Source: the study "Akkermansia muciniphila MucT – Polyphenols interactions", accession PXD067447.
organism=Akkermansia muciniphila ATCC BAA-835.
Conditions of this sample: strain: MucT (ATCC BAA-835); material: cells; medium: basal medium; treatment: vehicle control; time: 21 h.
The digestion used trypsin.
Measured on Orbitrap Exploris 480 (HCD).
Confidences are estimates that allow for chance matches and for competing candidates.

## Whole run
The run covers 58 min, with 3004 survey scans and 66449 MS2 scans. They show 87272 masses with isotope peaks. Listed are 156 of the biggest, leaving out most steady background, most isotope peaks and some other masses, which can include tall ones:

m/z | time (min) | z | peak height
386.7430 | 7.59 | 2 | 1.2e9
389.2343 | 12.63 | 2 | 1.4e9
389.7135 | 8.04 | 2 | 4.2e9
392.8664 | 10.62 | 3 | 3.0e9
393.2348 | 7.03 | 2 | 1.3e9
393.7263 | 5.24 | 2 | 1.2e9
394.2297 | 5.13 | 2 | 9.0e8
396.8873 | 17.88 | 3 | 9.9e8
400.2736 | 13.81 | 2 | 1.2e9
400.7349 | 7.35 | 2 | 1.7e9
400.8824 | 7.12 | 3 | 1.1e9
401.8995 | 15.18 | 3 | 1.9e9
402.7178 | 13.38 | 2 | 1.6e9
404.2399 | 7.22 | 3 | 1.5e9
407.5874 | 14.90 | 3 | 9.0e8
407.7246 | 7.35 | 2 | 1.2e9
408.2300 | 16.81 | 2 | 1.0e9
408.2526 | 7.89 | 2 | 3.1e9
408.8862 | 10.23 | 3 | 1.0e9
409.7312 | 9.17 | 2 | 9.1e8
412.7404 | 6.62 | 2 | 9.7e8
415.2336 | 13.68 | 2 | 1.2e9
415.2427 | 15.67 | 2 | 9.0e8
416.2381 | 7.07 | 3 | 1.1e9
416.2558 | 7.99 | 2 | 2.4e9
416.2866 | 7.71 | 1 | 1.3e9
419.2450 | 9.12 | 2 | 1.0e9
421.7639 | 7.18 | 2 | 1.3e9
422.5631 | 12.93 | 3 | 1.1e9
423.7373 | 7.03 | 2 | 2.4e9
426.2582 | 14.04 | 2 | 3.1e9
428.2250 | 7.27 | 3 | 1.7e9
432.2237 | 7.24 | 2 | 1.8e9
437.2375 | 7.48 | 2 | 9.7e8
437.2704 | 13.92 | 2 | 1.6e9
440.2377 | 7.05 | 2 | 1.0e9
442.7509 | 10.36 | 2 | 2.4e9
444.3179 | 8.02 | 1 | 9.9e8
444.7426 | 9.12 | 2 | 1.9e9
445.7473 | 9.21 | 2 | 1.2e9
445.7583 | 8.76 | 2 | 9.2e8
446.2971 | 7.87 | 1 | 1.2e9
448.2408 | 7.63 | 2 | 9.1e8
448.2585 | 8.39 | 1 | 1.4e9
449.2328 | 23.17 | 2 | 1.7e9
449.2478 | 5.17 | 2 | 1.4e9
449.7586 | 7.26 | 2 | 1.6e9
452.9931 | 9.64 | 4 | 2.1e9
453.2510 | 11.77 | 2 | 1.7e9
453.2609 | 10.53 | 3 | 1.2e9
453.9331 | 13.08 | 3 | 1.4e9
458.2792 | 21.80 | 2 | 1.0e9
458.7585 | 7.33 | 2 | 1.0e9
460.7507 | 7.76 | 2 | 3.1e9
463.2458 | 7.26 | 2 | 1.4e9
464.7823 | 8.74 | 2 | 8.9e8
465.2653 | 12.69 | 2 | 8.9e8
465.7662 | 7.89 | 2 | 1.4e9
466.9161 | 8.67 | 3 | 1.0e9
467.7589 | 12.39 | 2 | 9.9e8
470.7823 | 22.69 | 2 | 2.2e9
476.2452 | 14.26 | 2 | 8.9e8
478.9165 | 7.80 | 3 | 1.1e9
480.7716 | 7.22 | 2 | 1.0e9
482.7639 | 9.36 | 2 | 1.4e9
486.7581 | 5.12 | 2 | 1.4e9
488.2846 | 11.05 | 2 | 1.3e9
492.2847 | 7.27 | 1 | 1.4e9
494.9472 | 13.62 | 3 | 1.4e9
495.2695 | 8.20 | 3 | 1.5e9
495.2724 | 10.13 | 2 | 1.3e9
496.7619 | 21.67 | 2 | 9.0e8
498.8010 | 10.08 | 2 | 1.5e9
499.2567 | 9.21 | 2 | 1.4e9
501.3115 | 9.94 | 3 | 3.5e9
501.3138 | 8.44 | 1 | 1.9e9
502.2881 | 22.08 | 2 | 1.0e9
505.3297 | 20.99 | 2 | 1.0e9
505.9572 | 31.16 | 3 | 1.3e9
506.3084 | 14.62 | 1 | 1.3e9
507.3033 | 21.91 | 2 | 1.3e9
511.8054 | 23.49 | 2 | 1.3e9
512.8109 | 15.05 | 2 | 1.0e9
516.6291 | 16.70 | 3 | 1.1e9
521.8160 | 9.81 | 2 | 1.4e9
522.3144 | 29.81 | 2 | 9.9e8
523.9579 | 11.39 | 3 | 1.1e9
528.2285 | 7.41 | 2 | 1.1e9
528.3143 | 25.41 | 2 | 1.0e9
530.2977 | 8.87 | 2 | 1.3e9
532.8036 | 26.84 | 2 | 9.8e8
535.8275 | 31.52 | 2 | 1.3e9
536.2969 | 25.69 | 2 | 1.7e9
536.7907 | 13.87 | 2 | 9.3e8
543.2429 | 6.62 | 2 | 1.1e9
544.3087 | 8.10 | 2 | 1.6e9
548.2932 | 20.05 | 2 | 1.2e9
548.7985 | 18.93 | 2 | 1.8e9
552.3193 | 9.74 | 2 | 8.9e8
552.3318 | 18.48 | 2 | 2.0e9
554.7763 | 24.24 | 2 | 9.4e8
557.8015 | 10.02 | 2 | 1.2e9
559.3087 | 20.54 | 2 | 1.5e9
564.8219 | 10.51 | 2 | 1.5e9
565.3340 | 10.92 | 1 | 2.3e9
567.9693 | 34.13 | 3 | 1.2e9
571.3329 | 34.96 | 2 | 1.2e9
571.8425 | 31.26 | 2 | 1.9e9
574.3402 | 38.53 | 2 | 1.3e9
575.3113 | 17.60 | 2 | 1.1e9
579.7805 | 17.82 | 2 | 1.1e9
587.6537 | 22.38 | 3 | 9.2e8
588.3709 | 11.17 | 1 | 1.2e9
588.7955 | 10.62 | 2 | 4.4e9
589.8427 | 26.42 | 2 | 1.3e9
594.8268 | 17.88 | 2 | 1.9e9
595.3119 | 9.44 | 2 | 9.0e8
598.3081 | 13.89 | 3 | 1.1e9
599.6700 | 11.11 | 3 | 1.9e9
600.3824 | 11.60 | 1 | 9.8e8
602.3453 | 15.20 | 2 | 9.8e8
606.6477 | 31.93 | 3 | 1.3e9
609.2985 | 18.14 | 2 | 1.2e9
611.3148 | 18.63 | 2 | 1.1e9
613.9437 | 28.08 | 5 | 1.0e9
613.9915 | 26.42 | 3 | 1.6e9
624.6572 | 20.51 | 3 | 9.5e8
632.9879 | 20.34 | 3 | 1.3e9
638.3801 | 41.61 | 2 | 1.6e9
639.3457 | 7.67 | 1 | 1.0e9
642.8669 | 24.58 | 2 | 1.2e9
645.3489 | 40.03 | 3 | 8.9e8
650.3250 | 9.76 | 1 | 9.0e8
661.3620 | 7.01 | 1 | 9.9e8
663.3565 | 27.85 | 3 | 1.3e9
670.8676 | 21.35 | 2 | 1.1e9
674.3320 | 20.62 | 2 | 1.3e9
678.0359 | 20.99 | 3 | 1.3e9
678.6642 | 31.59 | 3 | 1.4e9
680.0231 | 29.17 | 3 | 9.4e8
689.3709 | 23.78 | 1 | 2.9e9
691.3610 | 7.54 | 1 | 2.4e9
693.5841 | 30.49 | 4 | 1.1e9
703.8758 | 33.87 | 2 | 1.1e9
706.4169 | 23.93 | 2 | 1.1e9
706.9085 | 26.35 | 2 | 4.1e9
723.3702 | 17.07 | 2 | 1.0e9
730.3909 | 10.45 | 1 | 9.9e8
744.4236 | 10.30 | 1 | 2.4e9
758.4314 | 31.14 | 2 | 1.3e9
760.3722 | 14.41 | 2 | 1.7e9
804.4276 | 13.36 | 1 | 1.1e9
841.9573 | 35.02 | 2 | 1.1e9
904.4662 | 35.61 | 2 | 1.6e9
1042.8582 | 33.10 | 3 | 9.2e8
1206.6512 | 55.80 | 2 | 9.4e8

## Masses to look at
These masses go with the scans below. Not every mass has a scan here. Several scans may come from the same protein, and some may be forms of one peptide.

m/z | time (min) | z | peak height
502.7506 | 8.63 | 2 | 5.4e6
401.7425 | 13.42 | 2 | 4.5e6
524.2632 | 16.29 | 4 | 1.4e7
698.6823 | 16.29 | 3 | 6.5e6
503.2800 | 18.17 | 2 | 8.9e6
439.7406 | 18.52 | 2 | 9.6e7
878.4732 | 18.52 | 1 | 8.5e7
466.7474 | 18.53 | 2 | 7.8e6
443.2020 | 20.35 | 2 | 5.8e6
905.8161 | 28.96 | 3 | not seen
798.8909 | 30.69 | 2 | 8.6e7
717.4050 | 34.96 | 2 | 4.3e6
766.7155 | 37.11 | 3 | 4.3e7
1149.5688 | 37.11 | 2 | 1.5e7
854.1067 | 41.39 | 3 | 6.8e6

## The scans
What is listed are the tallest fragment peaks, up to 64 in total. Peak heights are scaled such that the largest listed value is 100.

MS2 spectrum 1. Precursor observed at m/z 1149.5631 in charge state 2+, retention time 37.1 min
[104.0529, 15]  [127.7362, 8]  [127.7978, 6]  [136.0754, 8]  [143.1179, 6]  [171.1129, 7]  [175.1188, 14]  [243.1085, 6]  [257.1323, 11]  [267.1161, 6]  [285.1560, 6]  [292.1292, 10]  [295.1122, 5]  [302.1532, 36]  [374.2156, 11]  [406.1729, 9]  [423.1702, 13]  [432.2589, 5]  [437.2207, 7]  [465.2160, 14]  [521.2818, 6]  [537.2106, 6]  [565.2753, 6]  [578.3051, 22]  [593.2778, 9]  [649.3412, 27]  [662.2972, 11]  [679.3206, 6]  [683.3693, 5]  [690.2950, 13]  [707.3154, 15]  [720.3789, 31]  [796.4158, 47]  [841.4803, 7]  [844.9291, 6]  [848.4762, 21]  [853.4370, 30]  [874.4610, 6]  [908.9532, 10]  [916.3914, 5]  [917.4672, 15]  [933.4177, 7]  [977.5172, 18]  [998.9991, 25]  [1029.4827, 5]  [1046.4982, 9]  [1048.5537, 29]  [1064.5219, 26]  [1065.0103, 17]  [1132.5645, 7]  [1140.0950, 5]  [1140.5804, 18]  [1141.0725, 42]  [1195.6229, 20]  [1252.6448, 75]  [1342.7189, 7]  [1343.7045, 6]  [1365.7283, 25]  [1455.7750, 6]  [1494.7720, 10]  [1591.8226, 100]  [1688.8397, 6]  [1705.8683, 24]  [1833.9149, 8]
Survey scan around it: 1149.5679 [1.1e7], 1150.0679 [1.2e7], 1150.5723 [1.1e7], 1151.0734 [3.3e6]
Peak labels: 175.1188 is y1, 374.2156 is y3, 521.2818 is y4, 578.3051 is y5, 649.3412 is y6, 720.3789 is y7, 848.4762 is y8, 977.5172 is y9, 1048.5537 is y10, 1195.6229 is y11, 1252.6448 is y12, 1365.7283 is y13, 683.3693 is y13²⁺, 1494.7720 is y14, 1591.8226 is y15, 796.4158 is y15²⁺, 1705.8683 is y16, 853.4370 is y16²⁺, 1833.9149 is y17, 917.4672 is y17²⁺, 998.9991 is y18²⁺, 1064.5219 is y19²⁺, 171.1129 is b2, 302.1532 is b3, 465.2160 is b4, 593.2778 is b5, 707.3154 is b6, 933.4177 is b8, 1046.4982 is b9, 1688.8397 is y16-NH3, 844.9291 is y16-NH3²⁺, 908.9532 is y17-NH3²⁺, 690.2950 is b6-NH3, 916.3914 is b8-NH3, 143.1179 is a2, 437.2207 is a4, 679.3206 is a6, 243.1085 is internal QN, 267.1161 is internal MY-CO, 292.1292 is internal YQ, 295.1122 is internal MY, 406.1729 is internal YQN, 423.1702 is internal MYQ, 537.2106 is internal MYQN, 104.0529 is M immonium, 136.0754 is Y immonium
Top candidate: GIMYQNPELGFAEKAAGFAQR
Assignment confidence: 0.90
Lower-ranked matches: none
Source protein: Orotidine-5'-phosphate decarboxylase (Amuc_1223, B2URG3)

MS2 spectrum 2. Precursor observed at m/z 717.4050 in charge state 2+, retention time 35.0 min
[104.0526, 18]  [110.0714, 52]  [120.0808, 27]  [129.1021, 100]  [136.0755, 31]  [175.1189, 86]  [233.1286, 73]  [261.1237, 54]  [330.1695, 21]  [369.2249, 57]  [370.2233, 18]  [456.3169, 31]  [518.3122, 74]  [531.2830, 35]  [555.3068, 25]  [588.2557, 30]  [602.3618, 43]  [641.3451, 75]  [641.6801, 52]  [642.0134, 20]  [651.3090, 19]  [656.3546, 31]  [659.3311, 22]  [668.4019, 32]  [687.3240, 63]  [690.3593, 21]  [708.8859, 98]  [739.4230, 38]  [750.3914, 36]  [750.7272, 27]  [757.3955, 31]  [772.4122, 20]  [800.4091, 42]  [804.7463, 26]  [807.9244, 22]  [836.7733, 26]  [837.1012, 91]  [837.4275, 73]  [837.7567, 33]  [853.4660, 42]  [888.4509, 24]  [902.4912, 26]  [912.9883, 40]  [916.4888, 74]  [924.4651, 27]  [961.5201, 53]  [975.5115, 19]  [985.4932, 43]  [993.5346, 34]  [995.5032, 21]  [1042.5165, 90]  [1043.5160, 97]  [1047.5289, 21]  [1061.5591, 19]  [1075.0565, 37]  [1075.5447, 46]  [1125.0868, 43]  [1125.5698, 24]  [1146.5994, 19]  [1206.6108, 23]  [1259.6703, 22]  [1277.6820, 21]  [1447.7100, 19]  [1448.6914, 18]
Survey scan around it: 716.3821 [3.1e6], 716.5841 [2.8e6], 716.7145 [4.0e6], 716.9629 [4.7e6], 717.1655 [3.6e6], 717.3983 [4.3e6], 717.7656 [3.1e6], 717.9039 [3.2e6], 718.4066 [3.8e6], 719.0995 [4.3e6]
Peak labels: 175.1189 is y1, 518.3122 is y4, 690.3593 is y6, 1277.6820 is y11, 916.4888 is b8, 1047.5289 is b9, 1146.5994 is b10, 1259.6703 is b11, 708.8859 is parent-NH3²⁺, 104.0526 is M immonium, 120.0808 is F immonium
Top candidate: RVFELVGDMVLR
Assignment confidence: 0.90
Lower-ranked matches: none
Source protein: Orotidine-5'-phosphate decarboxylase (Amuc_1223, B2URG3)
Probable second peptide in the scan: KITIPDPNNIGPMTTWPPR/3 at m/z 716.71, with 369.2249 is y3, 456.3169 is b4, 555.3068 is y4, 656.3546 is y5, 668.4019 is b6, 757.3955 is y6, 985.4932 is y8, 993.5346 is b9, 1042.5165 is y9

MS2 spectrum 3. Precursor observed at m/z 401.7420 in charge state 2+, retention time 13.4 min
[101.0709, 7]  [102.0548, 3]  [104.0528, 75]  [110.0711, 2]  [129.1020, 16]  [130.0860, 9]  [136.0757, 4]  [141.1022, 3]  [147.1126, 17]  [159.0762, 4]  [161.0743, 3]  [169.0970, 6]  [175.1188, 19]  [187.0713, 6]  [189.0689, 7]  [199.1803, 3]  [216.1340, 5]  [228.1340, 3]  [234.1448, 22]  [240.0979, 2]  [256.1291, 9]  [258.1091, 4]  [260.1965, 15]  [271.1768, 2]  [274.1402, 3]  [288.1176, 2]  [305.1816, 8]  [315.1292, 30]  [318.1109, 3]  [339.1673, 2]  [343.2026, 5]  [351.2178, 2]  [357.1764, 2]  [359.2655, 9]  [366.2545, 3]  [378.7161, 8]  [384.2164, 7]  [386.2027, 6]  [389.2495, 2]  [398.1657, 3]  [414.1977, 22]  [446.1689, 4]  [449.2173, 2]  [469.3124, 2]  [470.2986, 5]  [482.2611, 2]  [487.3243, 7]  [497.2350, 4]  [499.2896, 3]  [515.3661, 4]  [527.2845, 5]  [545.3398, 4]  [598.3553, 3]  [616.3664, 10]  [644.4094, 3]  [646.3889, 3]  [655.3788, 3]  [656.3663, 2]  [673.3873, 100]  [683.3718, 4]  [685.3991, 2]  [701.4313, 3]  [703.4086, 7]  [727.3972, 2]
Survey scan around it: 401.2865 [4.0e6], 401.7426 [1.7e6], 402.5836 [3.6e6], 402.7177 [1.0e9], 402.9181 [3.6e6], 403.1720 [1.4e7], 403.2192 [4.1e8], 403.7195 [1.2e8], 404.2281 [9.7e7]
Peak labels: 175.1188 is y1, 389.2495 is y3, 545.3398 is y5, 646.3889 is y6, 703.4086 is y7, 685.3991 is y7-H2O, 343.2026 is y7-H2O²⁺, 129.1020 is a2
Top candidate: VGTGVLTR
Assignment confidence: 0.90
Lower-ranked matches: none
Source protein: Glutamate 5-kinase (proB, B2UNZ7)
Probable second peptide in the scan: MGEQVLK/2 at m/z 402.72, with 147.1126 is y1, 189.0689 is b2, 260.1965 is y2, 318.1109 is b3, 359.2655 is y3, 446.1689 is b4, 487.3243 is y4, 616.3664 is y5, 673.3873 is y6

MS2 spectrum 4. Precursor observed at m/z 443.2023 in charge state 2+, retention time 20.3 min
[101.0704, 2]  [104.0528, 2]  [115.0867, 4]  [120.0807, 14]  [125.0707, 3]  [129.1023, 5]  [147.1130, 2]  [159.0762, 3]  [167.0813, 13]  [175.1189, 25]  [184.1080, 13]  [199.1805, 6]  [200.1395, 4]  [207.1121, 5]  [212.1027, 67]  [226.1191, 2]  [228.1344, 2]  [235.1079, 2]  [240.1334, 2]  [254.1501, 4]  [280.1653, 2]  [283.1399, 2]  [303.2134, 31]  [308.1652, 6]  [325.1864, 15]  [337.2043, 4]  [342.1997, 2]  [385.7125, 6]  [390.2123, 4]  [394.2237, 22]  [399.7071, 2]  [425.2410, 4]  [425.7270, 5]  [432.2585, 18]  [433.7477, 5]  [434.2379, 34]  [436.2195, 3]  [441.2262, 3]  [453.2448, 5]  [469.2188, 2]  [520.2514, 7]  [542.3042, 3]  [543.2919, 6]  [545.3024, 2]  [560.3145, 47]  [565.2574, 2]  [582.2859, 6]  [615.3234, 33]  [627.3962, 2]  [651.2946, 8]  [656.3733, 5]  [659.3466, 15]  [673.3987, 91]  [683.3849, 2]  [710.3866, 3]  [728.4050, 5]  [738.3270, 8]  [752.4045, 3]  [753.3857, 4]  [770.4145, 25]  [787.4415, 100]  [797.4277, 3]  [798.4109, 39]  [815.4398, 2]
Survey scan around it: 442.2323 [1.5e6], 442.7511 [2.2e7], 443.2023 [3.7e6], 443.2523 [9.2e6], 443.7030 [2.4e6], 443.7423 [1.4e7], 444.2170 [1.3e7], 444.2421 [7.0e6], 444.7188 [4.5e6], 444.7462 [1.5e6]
Peak labels: 147.1130 is y1, 520.2514 is y6, 651.2946 is y7, 738.3270 is y8, 235.1079 is b2, 129.1023 is y1-H2O, 200.1395 is y2-H2O, 207.1121 is a2, 104.0528 is M immonium, 120.0807 is F immonium
Top candidate: FSMGGMGAK
Assignment confidence: 0.90
Lower-ranked matches: none
Source protein: Glutamate 5-kinase (proB, B2UNZ7)
Probable second peptide in the scan: ASIPQGWK/2 at m/z 443.74, with 159.0762 is b2, 390.2123 is y3, 615.3234 is y5, 728.4050 is y6, 815.4398 is y7

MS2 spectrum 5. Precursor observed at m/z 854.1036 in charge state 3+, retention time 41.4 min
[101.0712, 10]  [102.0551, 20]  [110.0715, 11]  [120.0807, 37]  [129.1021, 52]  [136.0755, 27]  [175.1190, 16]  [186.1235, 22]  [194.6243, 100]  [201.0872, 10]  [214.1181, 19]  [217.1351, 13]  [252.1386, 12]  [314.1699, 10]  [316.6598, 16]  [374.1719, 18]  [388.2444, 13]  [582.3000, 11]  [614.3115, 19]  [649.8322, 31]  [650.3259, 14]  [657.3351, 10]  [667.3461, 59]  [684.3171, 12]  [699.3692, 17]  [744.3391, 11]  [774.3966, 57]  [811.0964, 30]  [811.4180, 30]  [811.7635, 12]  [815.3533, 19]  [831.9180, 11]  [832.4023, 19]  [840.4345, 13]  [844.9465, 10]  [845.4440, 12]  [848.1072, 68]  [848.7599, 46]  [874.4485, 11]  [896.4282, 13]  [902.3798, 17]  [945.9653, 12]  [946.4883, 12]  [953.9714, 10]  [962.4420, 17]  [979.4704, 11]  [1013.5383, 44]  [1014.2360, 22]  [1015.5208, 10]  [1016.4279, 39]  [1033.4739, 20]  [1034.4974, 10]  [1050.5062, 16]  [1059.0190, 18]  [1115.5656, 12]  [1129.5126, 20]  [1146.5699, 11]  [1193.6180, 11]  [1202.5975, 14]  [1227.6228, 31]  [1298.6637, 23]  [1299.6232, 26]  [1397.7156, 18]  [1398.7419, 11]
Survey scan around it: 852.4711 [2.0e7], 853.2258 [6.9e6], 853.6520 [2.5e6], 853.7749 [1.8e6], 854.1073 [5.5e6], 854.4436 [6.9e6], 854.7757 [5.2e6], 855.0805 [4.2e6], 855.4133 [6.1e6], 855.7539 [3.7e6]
Peak labels: 175.1190 is y1, 388.2444 is y3, 194.6243 is y3²⁺, 252.1386 is y4²⁺, 316.6598 is y5²⁺, 832.4023 is y7, 979.4704 is y8, 1050.5062 is y9, 582.3000 is y10²⁺, 667.3461 is y12²⁺, 774.3966 is y14²⁺, 831.9180 is y15²⁺, 896.4282 is y16²⁺, 945.9653 is y17²⁺, 811.0964 is y22³⁺, 201.0872 is b2, 314.1699 is b3, 1013.5383 is b9, 1227.6228 is b11, 614.3115 is b11²⁺, 1298.6637 is b12, 649.8322 is b12²⁺, 1397.7156 is b13, 699.3692 is b13²⁺, 1193.6180 is b22²⁺, 744.3391 is y6-NH3, 815.3533 is y7-NH3, 962.4420 is y8-NH3, 1033.4739 is y9-NH3, 1146.5699 is y10-NH3, 1015.5208 is y18-NH3²⁺, 1059.0190 is y19-NH3²⁺, 1115.5656 is y20-NH3²⁺, 102.0551 is a1, 848.1072 is parent-H2O³⁺, 120.0807 is F immonium
Top candidate: EAIISRVEDVDAVLAFAEEDRGR
Assignment confidence: 0.99
Lower-ranked matches: none
Source protein: Glutamate 5-kinase (proB, B2UNZ7)

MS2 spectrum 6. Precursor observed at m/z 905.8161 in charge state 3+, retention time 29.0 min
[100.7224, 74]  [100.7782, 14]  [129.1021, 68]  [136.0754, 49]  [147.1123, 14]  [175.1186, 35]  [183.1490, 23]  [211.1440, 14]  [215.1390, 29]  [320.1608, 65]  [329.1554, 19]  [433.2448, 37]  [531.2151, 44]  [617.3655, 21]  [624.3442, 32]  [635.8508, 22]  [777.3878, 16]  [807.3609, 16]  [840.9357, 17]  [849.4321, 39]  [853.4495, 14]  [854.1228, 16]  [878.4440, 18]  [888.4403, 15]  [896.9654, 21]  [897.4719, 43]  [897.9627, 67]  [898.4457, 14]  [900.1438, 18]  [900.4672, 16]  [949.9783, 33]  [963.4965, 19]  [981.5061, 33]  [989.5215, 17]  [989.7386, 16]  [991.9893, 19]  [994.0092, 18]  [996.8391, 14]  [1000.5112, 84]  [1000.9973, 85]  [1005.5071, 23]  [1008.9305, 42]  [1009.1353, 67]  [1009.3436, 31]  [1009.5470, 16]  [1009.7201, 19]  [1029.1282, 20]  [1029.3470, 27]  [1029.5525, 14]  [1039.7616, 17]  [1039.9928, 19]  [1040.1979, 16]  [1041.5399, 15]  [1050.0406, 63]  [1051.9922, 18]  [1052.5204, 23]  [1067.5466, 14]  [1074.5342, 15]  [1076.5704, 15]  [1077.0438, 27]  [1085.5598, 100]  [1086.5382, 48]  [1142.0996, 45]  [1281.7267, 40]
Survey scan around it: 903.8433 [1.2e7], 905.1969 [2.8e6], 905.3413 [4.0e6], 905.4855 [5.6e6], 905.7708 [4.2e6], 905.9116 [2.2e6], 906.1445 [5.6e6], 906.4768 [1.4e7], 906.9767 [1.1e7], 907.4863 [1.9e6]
Peak labels: 175.1186 is y1, 635.8508 is y11²⁺, 849.4321 is y16²⁺, 949.9783 is y18²⁺, 1000.5112 is y19²⁺, 1050.0406 is y20²⁺, 1085.5598 is y21²⁺, 1142.0996 is y22²⁺, 320.1608 is b3, 433.2448 is b4, 617.3655 is b6, 840.9357 is y16-NH3²⁺, 897.9627 is y17-NH3²⁺, 991.9893 is y19-NH3²⁺, 1041.5399 is y20-NH3²⁺, 1077.0438 is y21-NH3²⁺, 129.1021 is a2, 900.1438 is parent-NH3³⁺, 136.0754 is Y immonium
Top candidate: GVYLLAVTSNPGSADVERQELAGGRR
Assignment confidence: 0.90
Lower-ranked matches: none
Source protein: Orotidine-5'-phosphate decarboxylase (Amuc_1223, B2URG3)
Probable second peptide in the scan: RGDSDYIPGLPQQIPR/2 at m/z 906.47, with 329.1554 is b3, 531.2151 is b5, 807.3609 is b7, 1281.7267 is y11

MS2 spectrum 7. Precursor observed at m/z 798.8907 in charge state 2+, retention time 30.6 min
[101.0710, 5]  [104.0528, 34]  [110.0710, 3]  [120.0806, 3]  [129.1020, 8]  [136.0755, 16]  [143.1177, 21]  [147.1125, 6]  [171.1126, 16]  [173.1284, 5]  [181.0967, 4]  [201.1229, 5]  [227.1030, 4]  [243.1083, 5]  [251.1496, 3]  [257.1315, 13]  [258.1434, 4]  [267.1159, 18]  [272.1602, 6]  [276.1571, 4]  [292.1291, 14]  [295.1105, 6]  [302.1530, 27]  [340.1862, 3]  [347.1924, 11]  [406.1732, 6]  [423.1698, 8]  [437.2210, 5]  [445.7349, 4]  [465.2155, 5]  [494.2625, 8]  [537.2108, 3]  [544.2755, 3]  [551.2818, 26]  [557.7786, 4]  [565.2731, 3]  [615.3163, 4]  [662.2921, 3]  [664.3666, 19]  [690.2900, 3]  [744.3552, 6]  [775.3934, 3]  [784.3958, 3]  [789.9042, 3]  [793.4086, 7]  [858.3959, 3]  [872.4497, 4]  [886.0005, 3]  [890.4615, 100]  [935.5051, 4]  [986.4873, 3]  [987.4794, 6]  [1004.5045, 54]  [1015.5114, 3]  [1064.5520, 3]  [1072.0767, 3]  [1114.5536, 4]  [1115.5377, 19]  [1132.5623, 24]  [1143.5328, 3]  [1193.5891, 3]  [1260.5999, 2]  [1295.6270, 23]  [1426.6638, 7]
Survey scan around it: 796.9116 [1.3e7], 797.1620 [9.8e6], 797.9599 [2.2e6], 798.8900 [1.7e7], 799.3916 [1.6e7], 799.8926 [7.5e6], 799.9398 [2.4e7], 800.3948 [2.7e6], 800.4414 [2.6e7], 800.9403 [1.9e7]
Compared with scan 1, this peptide measures about 701.34 Da lighter. Recurring here: scan 1's b2, b3 and b4. Moved by the same mass, divided by the ion's charge: scan 1's y14 to 793.4086 (y7 here), y15 to 890.4615 (y8 here), y15²⁺ to 445.7349 (y8²⁺ here), y16 to 1004.5045 (y9 here), y17 to 1132.5623 (y10 here).
Peak labels: 147.1125 is y1, 276.1571 is y2, 347.1924 is y3, 494.2625 is y4, 551.2818 is y5, 664.3666 is y6, 793.4086 is y7, 890.4615 is y8, 445.7349 is y8²⁺, 1004.5045 is y9, 1132.5623 is y10, 1295.6270 is y11, 1426.6638 is y12, 171.1126 is b2, 302.1530 is b3, 465.2155 is b4, 129.1020 is y1-H2O, 258.1434 is y2-H2O, 775.3934 is y7-H2O, 872.4497 is y8-H2O, 437.2210 is y8-NH3²⁺, 986.4873 is y9-H2O, 987.4794 is y9-NH3, 1114.5536 is y10-H2O, 1115.5377 is y10-NH3, 557.7786 is y10-H2O²⁺, 690.2900 is b6-NH3, 143.1177 is a2, 227.1030 is internal PE, 243.1083 is internal QN, 267.1159 is internal MY-CO, 292.1291 is internal YQ, 295.1105 is internal MY, 340.1862 is internal PEL, 406.1732 is internal YQN, 423.1698 is internal MYQ, 537.2108 is internal MYQN, 544.2755 is internal PELGF, 615.3163 is internal PELGFA, 101.0710 is Q immonium, 104.0528 is M immonium, 120.0806 is F immonium, 136.0755 is Y immonium
Top candidate: GIMYQNPELGFAEK
Assignment confidence: 0.99
Lower-ranked matches: none
Source protein: Orotidine-5'-phosphate decarboxylase (Amuc_1223, B2URG3)

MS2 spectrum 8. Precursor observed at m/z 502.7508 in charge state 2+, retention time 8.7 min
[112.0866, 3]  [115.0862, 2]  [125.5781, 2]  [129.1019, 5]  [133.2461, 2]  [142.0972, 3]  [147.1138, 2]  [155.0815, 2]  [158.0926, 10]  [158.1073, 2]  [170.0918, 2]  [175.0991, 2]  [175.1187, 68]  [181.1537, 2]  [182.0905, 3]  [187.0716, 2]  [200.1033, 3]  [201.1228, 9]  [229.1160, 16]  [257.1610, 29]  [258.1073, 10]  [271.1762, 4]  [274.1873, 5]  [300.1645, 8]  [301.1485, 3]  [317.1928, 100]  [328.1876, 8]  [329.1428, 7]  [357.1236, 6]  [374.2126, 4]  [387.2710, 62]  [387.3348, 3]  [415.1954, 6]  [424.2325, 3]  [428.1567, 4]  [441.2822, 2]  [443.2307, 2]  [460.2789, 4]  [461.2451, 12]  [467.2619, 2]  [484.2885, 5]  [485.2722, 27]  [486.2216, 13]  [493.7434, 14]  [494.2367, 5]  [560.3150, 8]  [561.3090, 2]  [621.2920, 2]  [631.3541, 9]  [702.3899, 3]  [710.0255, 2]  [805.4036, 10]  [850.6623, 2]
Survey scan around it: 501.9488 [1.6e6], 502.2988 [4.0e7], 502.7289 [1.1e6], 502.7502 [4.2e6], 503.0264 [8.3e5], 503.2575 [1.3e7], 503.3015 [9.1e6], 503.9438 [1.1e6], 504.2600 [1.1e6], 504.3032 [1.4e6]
Peak labels: 175.1187 is y1, 461.2451 is y4, 560.3150 is y5, 631.3541 is y6, 702.3899 is y7, 805.4036 is y8, 200.1033 is b2, 158.0926 is y1-NH3, 443.2307 is y4-H2O, 182.0905 is b2-H2O, 357.1236 is b4-NH3, 428.1567 is b5-NH3, 493.7434 is parent-H2O²⁺, 494.2367 is parent-NH3²⁺, 112.0866 is R-NH3 immonium
Top candidate: QACAAVGQTR
Assignment confidence: 0.99
Lower-ranked matches: none
Source protein: Glutamate 5-kinase (proB, B2UNZ7)

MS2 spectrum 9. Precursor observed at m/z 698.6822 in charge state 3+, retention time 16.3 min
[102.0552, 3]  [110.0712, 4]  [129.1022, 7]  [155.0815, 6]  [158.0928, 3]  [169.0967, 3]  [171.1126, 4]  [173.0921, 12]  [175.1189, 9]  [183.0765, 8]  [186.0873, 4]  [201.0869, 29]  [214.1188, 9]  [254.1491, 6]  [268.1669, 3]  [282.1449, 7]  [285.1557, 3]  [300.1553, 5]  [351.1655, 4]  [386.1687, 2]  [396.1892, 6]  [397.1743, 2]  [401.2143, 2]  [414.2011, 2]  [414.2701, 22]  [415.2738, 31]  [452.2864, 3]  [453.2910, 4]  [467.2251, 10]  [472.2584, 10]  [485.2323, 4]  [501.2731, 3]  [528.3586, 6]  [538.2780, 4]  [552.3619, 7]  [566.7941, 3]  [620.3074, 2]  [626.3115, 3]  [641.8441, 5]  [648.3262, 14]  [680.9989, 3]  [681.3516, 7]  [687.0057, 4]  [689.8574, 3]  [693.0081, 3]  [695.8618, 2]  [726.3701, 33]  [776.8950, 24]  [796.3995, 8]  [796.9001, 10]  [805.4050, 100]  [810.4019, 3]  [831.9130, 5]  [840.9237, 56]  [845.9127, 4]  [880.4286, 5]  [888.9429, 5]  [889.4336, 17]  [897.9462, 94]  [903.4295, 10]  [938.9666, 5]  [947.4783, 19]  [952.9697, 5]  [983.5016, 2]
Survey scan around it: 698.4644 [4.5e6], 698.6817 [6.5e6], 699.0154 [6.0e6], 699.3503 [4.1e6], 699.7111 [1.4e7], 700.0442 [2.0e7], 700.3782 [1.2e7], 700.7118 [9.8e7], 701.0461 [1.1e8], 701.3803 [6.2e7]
Peak labels: 175.1189 is y1, 401.2143 is y3, 538.2780 is y4, 501.2731 is y8²⁺, 566.7941 is y9²⁺, 648.3262 is y10²⁺, 726.3701 is y12²⁺, 776.8950 is y13²⁺, 805.4050 is y14²⁺, 840.9237 is y15²⁺, 897.9462 is y16²⁺, 947.4783 is y17²⁺, 201.0869 is b2, 300.1553 is b3, 414.2011 is b4, 485.2323 is b5, 158.0928 is y1-NH3, 796.3995 is y14-H2O²⁺, 831.9130 is y15-H2O²⁺, 888.9429 is y16-H2O²⁺, 889.4336 is y16-NH3²⁺, 938.9666 is y17-NH3²⁺, 183.0765 is b2-H2O, 282.1449 is b3-H2O, 396.1892 is b4-H2O, 397.1743 is b4-NH3, 467.2251 is b5-H2O, 102.0552 is a1, 173.0921 is a2, 693.0081 is parent-NH3³⁺, 171.1126 is internal AV, 186.0873 is internal NA, 214.1188 is internal VN, 285.1557 is internal AVN, 110.0712 is H immonium, 796.9001 is y14-H2O²⁺ isotope
Top candidate: EAVNAGTGVYMLHGRHPER
Assignment confidence: 0.99
Lower-ranked matches: none
Source protein: Glutamate 5-kinase (proB, B2UNZ7)

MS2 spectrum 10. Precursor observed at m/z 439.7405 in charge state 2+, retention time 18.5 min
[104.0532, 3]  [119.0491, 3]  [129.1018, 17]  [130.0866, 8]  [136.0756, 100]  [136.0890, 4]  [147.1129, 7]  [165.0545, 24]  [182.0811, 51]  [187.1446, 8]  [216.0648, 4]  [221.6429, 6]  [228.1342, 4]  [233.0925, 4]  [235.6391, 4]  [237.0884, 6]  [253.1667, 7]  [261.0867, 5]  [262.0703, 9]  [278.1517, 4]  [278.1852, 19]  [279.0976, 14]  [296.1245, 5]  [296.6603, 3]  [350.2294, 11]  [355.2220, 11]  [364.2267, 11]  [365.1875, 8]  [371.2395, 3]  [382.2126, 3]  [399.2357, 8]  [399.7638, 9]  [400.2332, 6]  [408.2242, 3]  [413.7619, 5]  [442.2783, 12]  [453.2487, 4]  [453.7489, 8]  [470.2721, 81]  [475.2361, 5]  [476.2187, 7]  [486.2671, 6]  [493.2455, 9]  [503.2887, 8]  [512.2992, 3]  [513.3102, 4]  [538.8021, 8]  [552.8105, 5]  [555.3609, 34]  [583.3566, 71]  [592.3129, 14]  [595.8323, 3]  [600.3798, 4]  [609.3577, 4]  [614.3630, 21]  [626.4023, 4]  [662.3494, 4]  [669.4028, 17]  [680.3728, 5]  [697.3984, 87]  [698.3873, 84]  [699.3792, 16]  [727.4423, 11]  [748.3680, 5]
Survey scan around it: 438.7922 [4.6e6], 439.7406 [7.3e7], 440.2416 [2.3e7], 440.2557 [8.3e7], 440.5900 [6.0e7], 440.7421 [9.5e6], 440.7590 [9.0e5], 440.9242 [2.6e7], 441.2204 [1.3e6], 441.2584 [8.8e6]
Peak labels: 182.0811 is y1, 296.1245 is y2, 399.2357 is b3, 470.2721 is b4, 235.6391 is b4²⁺, 583.3566 is b5, 697.3984 is b6, 279.0976 is y2-NH3, 748.3680 is y6-NH3, 253.1667 is b2-NH3, 382.2126 is b3-NH3, 453.2487 is b4-NH3, 680.3728 is b6-NH3, 371.2395 is a3, 442.2783 is a4, 555.3609 is a5, 669.4028 is a6, 228.1342 is internal LN, 136.0756 is Y immonium
Top candidate: IREALNY
Assignment confidence: 0.98
Lower-ranked matches: none
Source protein: Orotidine-5'-phosphate decarboxylase (Amuc_1223, B2URG3)
Probable second peptide in the scan: TLRDKLVQSMK/3 at m/z 440.26, with 147.1129 is y1, 278.1517 is y2, 365.1875 is y3, 486.2671 is b4, 493.2455 is y4, 592.3129 is y5, 614.3630 is b5, 727.4423 is b6

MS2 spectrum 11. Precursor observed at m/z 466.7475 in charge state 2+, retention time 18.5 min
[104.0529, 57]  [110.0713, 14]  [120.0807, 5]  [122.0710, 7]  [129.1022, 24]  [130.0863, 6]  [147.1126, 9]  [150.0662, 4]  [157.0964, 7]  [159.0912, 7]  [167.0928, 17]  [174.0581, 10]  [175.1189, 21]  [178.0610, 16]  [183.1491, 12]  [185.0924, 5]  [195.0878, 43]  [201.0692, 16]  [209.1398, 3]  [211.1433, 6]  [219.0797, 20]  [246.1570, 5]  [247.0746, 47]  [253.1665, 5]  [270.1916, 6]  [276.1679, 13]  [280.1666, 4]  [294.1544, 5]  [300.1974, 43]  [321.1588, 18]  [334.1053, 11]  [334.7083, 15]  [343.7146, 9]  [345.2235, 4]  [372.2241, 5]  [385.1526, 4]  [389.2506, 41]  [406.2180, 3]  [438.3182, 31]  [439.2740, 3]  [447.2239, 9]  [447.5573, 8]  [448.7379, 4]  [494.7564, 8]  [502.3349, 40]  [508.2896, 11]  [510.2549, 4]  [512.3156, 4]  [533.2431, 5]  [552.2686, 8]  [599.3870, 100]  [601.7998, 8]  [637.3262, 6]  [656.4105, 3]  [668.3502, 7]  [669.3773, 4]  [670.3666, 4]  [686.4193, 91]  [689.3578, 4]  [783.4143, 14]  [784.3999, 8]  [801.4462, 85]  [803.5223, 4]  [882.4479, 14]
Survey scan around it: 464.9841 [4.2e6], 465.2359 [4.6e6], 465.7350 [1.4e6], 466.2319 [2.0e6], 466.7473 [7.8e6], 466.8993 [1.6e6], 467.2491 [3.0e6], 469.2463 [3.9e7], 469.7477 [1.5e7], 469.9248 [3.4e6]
Peak labels: 175.1189 is y1, 276.1679 is y2, 389.2506 is y3, 502.3349 is y4, 599.3870 is y5, 300.1974 is y5²⁺, 686.4193 is y6, 343.7146 is y6²⁺, 801.4462 is y7, 247.0746 is b2, 334.1053 is b3, 372.2241 is y3-NH3, 334.7083 is y6-H2O²⁺, 219.0797 is a2, 157.0964 is internal SP-CO, 183.1491 is internal PI-CO, 185.0924 is internal SP, 211.1433 is internal PI, 104.0529 is M immonium
Top candidate: MDSPIITR
Assignment confidence: 0.99
Lower-ranked matches: none
Source protein: Glutamyl-tRNA synthetase class Ic (Amuc_1491, B2UL40)

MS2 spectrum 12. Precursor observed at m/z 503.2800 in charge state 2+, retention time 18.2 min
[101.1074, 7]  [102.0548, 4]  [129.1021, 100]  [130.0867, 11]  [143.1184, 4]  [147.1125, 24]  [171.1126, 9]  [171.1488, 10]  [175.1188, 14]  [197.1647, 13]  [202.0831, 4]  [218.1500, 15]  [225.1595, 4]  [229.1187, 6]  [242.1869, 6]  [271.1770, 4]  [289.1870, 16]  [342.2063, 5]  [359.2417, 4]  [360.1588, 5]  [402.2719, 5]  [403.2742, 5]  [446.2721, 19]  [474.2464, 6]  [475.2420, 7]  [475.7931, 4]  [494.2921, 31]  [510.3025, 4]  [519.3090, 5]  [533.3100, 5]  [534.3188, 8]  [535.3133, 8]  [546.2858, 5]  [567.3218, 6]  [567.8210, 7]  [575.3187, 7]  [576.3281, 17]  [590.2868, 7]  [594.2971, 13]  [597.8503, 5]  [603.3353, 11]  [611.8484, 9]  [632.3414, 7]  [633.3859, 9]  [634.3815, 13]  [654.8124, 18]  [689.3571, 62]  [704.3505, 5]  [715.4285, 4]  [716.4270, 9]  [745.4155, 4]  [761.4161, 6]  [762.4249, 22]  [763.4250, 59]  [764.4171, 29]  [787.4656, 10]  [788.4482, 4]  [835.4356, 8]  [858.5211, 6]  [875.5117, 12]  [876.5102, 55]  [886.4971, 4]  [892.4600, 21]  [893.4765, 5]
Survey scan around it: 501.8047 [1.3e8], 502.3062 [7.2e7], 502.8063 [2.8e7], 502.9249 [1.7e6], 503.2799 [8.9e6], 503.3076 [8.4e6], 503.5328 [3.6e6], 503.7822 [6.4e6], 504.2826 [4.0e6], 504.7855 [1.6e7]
Peak labels: 175.1188 is y1, 594.2971 is y4, 835.4356 is y7, 892.4600 is y8, 171.1126 is b2, 143.1184 is a2
Top candidate: LGAGLQQYR
Assignment confidence: 0.90
Lower-ranked matches: LMLMVEAAK, probability 0.05
Source protein: Probable peptidoglycan glycosyltransferase FtsW (Amuc_0658, B2UPW0)
Probable second peptide in the scan: KLEVMIAAK/2 at m/z 501.80, with 147.1125 is y1, 218.1500 is y2, 242.1869 is b2, 289.1870 is y3, 402.2719 is y4, 533.3100 is y5, 761.4161 is y7

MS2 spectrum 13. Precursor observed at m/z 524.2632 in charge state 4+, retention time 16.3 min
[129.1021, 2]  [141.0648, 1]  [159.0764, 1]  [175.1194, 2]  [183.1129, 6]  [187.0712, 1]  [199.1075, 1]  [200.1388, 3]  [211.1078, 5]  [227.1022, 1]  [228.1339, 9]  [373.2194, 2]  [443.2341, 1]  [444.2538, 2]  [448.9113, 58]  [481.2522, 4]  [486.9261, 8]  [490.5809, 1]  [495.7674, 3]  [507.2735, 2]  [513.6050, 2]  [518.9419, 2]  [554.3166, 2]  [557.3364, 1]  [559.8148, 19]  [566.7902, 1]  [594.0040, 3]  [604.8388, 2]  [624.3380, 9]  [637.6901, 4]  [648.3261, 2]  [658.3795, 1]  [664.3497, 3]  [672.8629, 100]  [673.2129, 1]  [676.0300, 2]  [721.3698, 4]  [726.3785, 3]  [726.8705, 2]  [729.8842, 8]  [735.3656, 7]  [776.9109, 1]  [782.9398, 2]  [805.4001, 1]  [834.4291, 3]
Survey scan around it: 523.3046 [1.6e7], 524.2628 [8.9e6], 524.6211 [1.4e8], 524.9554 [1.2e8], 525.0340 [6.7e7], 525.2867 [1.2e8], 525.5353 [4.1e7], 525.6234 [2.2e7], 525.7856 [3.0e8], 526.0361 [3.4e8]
The same neutral mass as scan 9, at another charge and at about the same time. The peaks in common include scan 9's y1, y9²⁺, y10²⁺, y12²⁺ and y14²⁺.
Peak labels: 175.1194 is y1, 566.7902 is y9²⁺, 648.3261 is y10²⁺, 726.3785 is y12²⁺, 805.4001 is y14²⁺
Top candidate: EAVNAGTGVYMLHGRHPER
Assignment confidence: 0.90
Lower-ranked matches: none
Source protein: Glutamate 5-kinase (proB, B2UNZ7)

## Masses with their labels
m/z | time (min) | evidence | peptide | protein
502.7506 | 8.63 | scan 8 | QACAAVGQTR | proB
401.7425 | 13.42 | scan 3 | VGTGVLTR | proB
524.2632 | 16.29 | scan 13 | EAVNAGTGVYMLHGRHPER | proB
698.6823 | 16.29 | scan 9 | EAVNAGTGVYMLHGRHPER | proB
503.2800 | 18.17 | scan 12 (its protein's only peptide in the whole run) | LGAGLQQYR | Probable peptidoglycan glycosyltransferase FtsW (B2UPW0) (rests on one peptide)
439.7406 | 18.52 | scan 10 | IREALNY | Orotidine-5'-phosphate decarboxylase (B2URG3)
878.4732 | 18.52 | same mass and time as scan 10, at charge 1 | IREALNY | Orotidine-5'-phosphate decarboxylase (B2URG3)
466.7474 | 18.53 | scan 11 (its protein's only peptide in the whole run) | MDSPIITR | Glutamyl-tRNA synthetase class Ic (B2UL40) (rests on one peptide)
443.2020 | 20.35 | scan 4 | FSMGGMGAK | proB
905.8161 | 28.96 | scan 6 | GVYLLAVTSNPGSADVERQELAGGRR | Orotidine-5'-phosphate decarboxylase (B2URG3)
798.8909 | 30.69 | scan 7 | GIMYQNPELGFAEK | Orotidine-5'-phosphate decarboxylase (B2URG3)
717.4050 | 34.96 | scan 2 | RVFELVGDMVLR | Orotidine-5'-phosphate decarboxylase (B2URG3)
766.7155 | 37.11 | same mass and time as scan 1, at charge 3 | GIMYQNPELGFAEKAAGFAQR | Orotidine-5'-phosphate decarboxylase (B2URG3)
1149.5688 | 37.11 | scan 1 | GIMYQNPELGFAEKAAGFAQR | Orotidine-5'-phosphate decarboxylase (B2URG3)
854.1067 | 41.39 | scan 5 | EAIISRVEDVDAVLAFAEEDRGR | proB

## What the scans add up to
- Scans 1, 2, 6, 7 and 10: 5 peptides of Orotidine-5'-phosphate decarboxylase (Amuc_1223, B2URG3). These scans cover residues 138-174 and 237-264 of its 264 residues.
- Scans 3, 4, 5, 8, 9 and 13: 5 peptides of Glutamate 5-kinase (proB, B2UNZ7). These scans cover residues 7-14, 69-78, 177-208 and 214-232 of its 261 residues.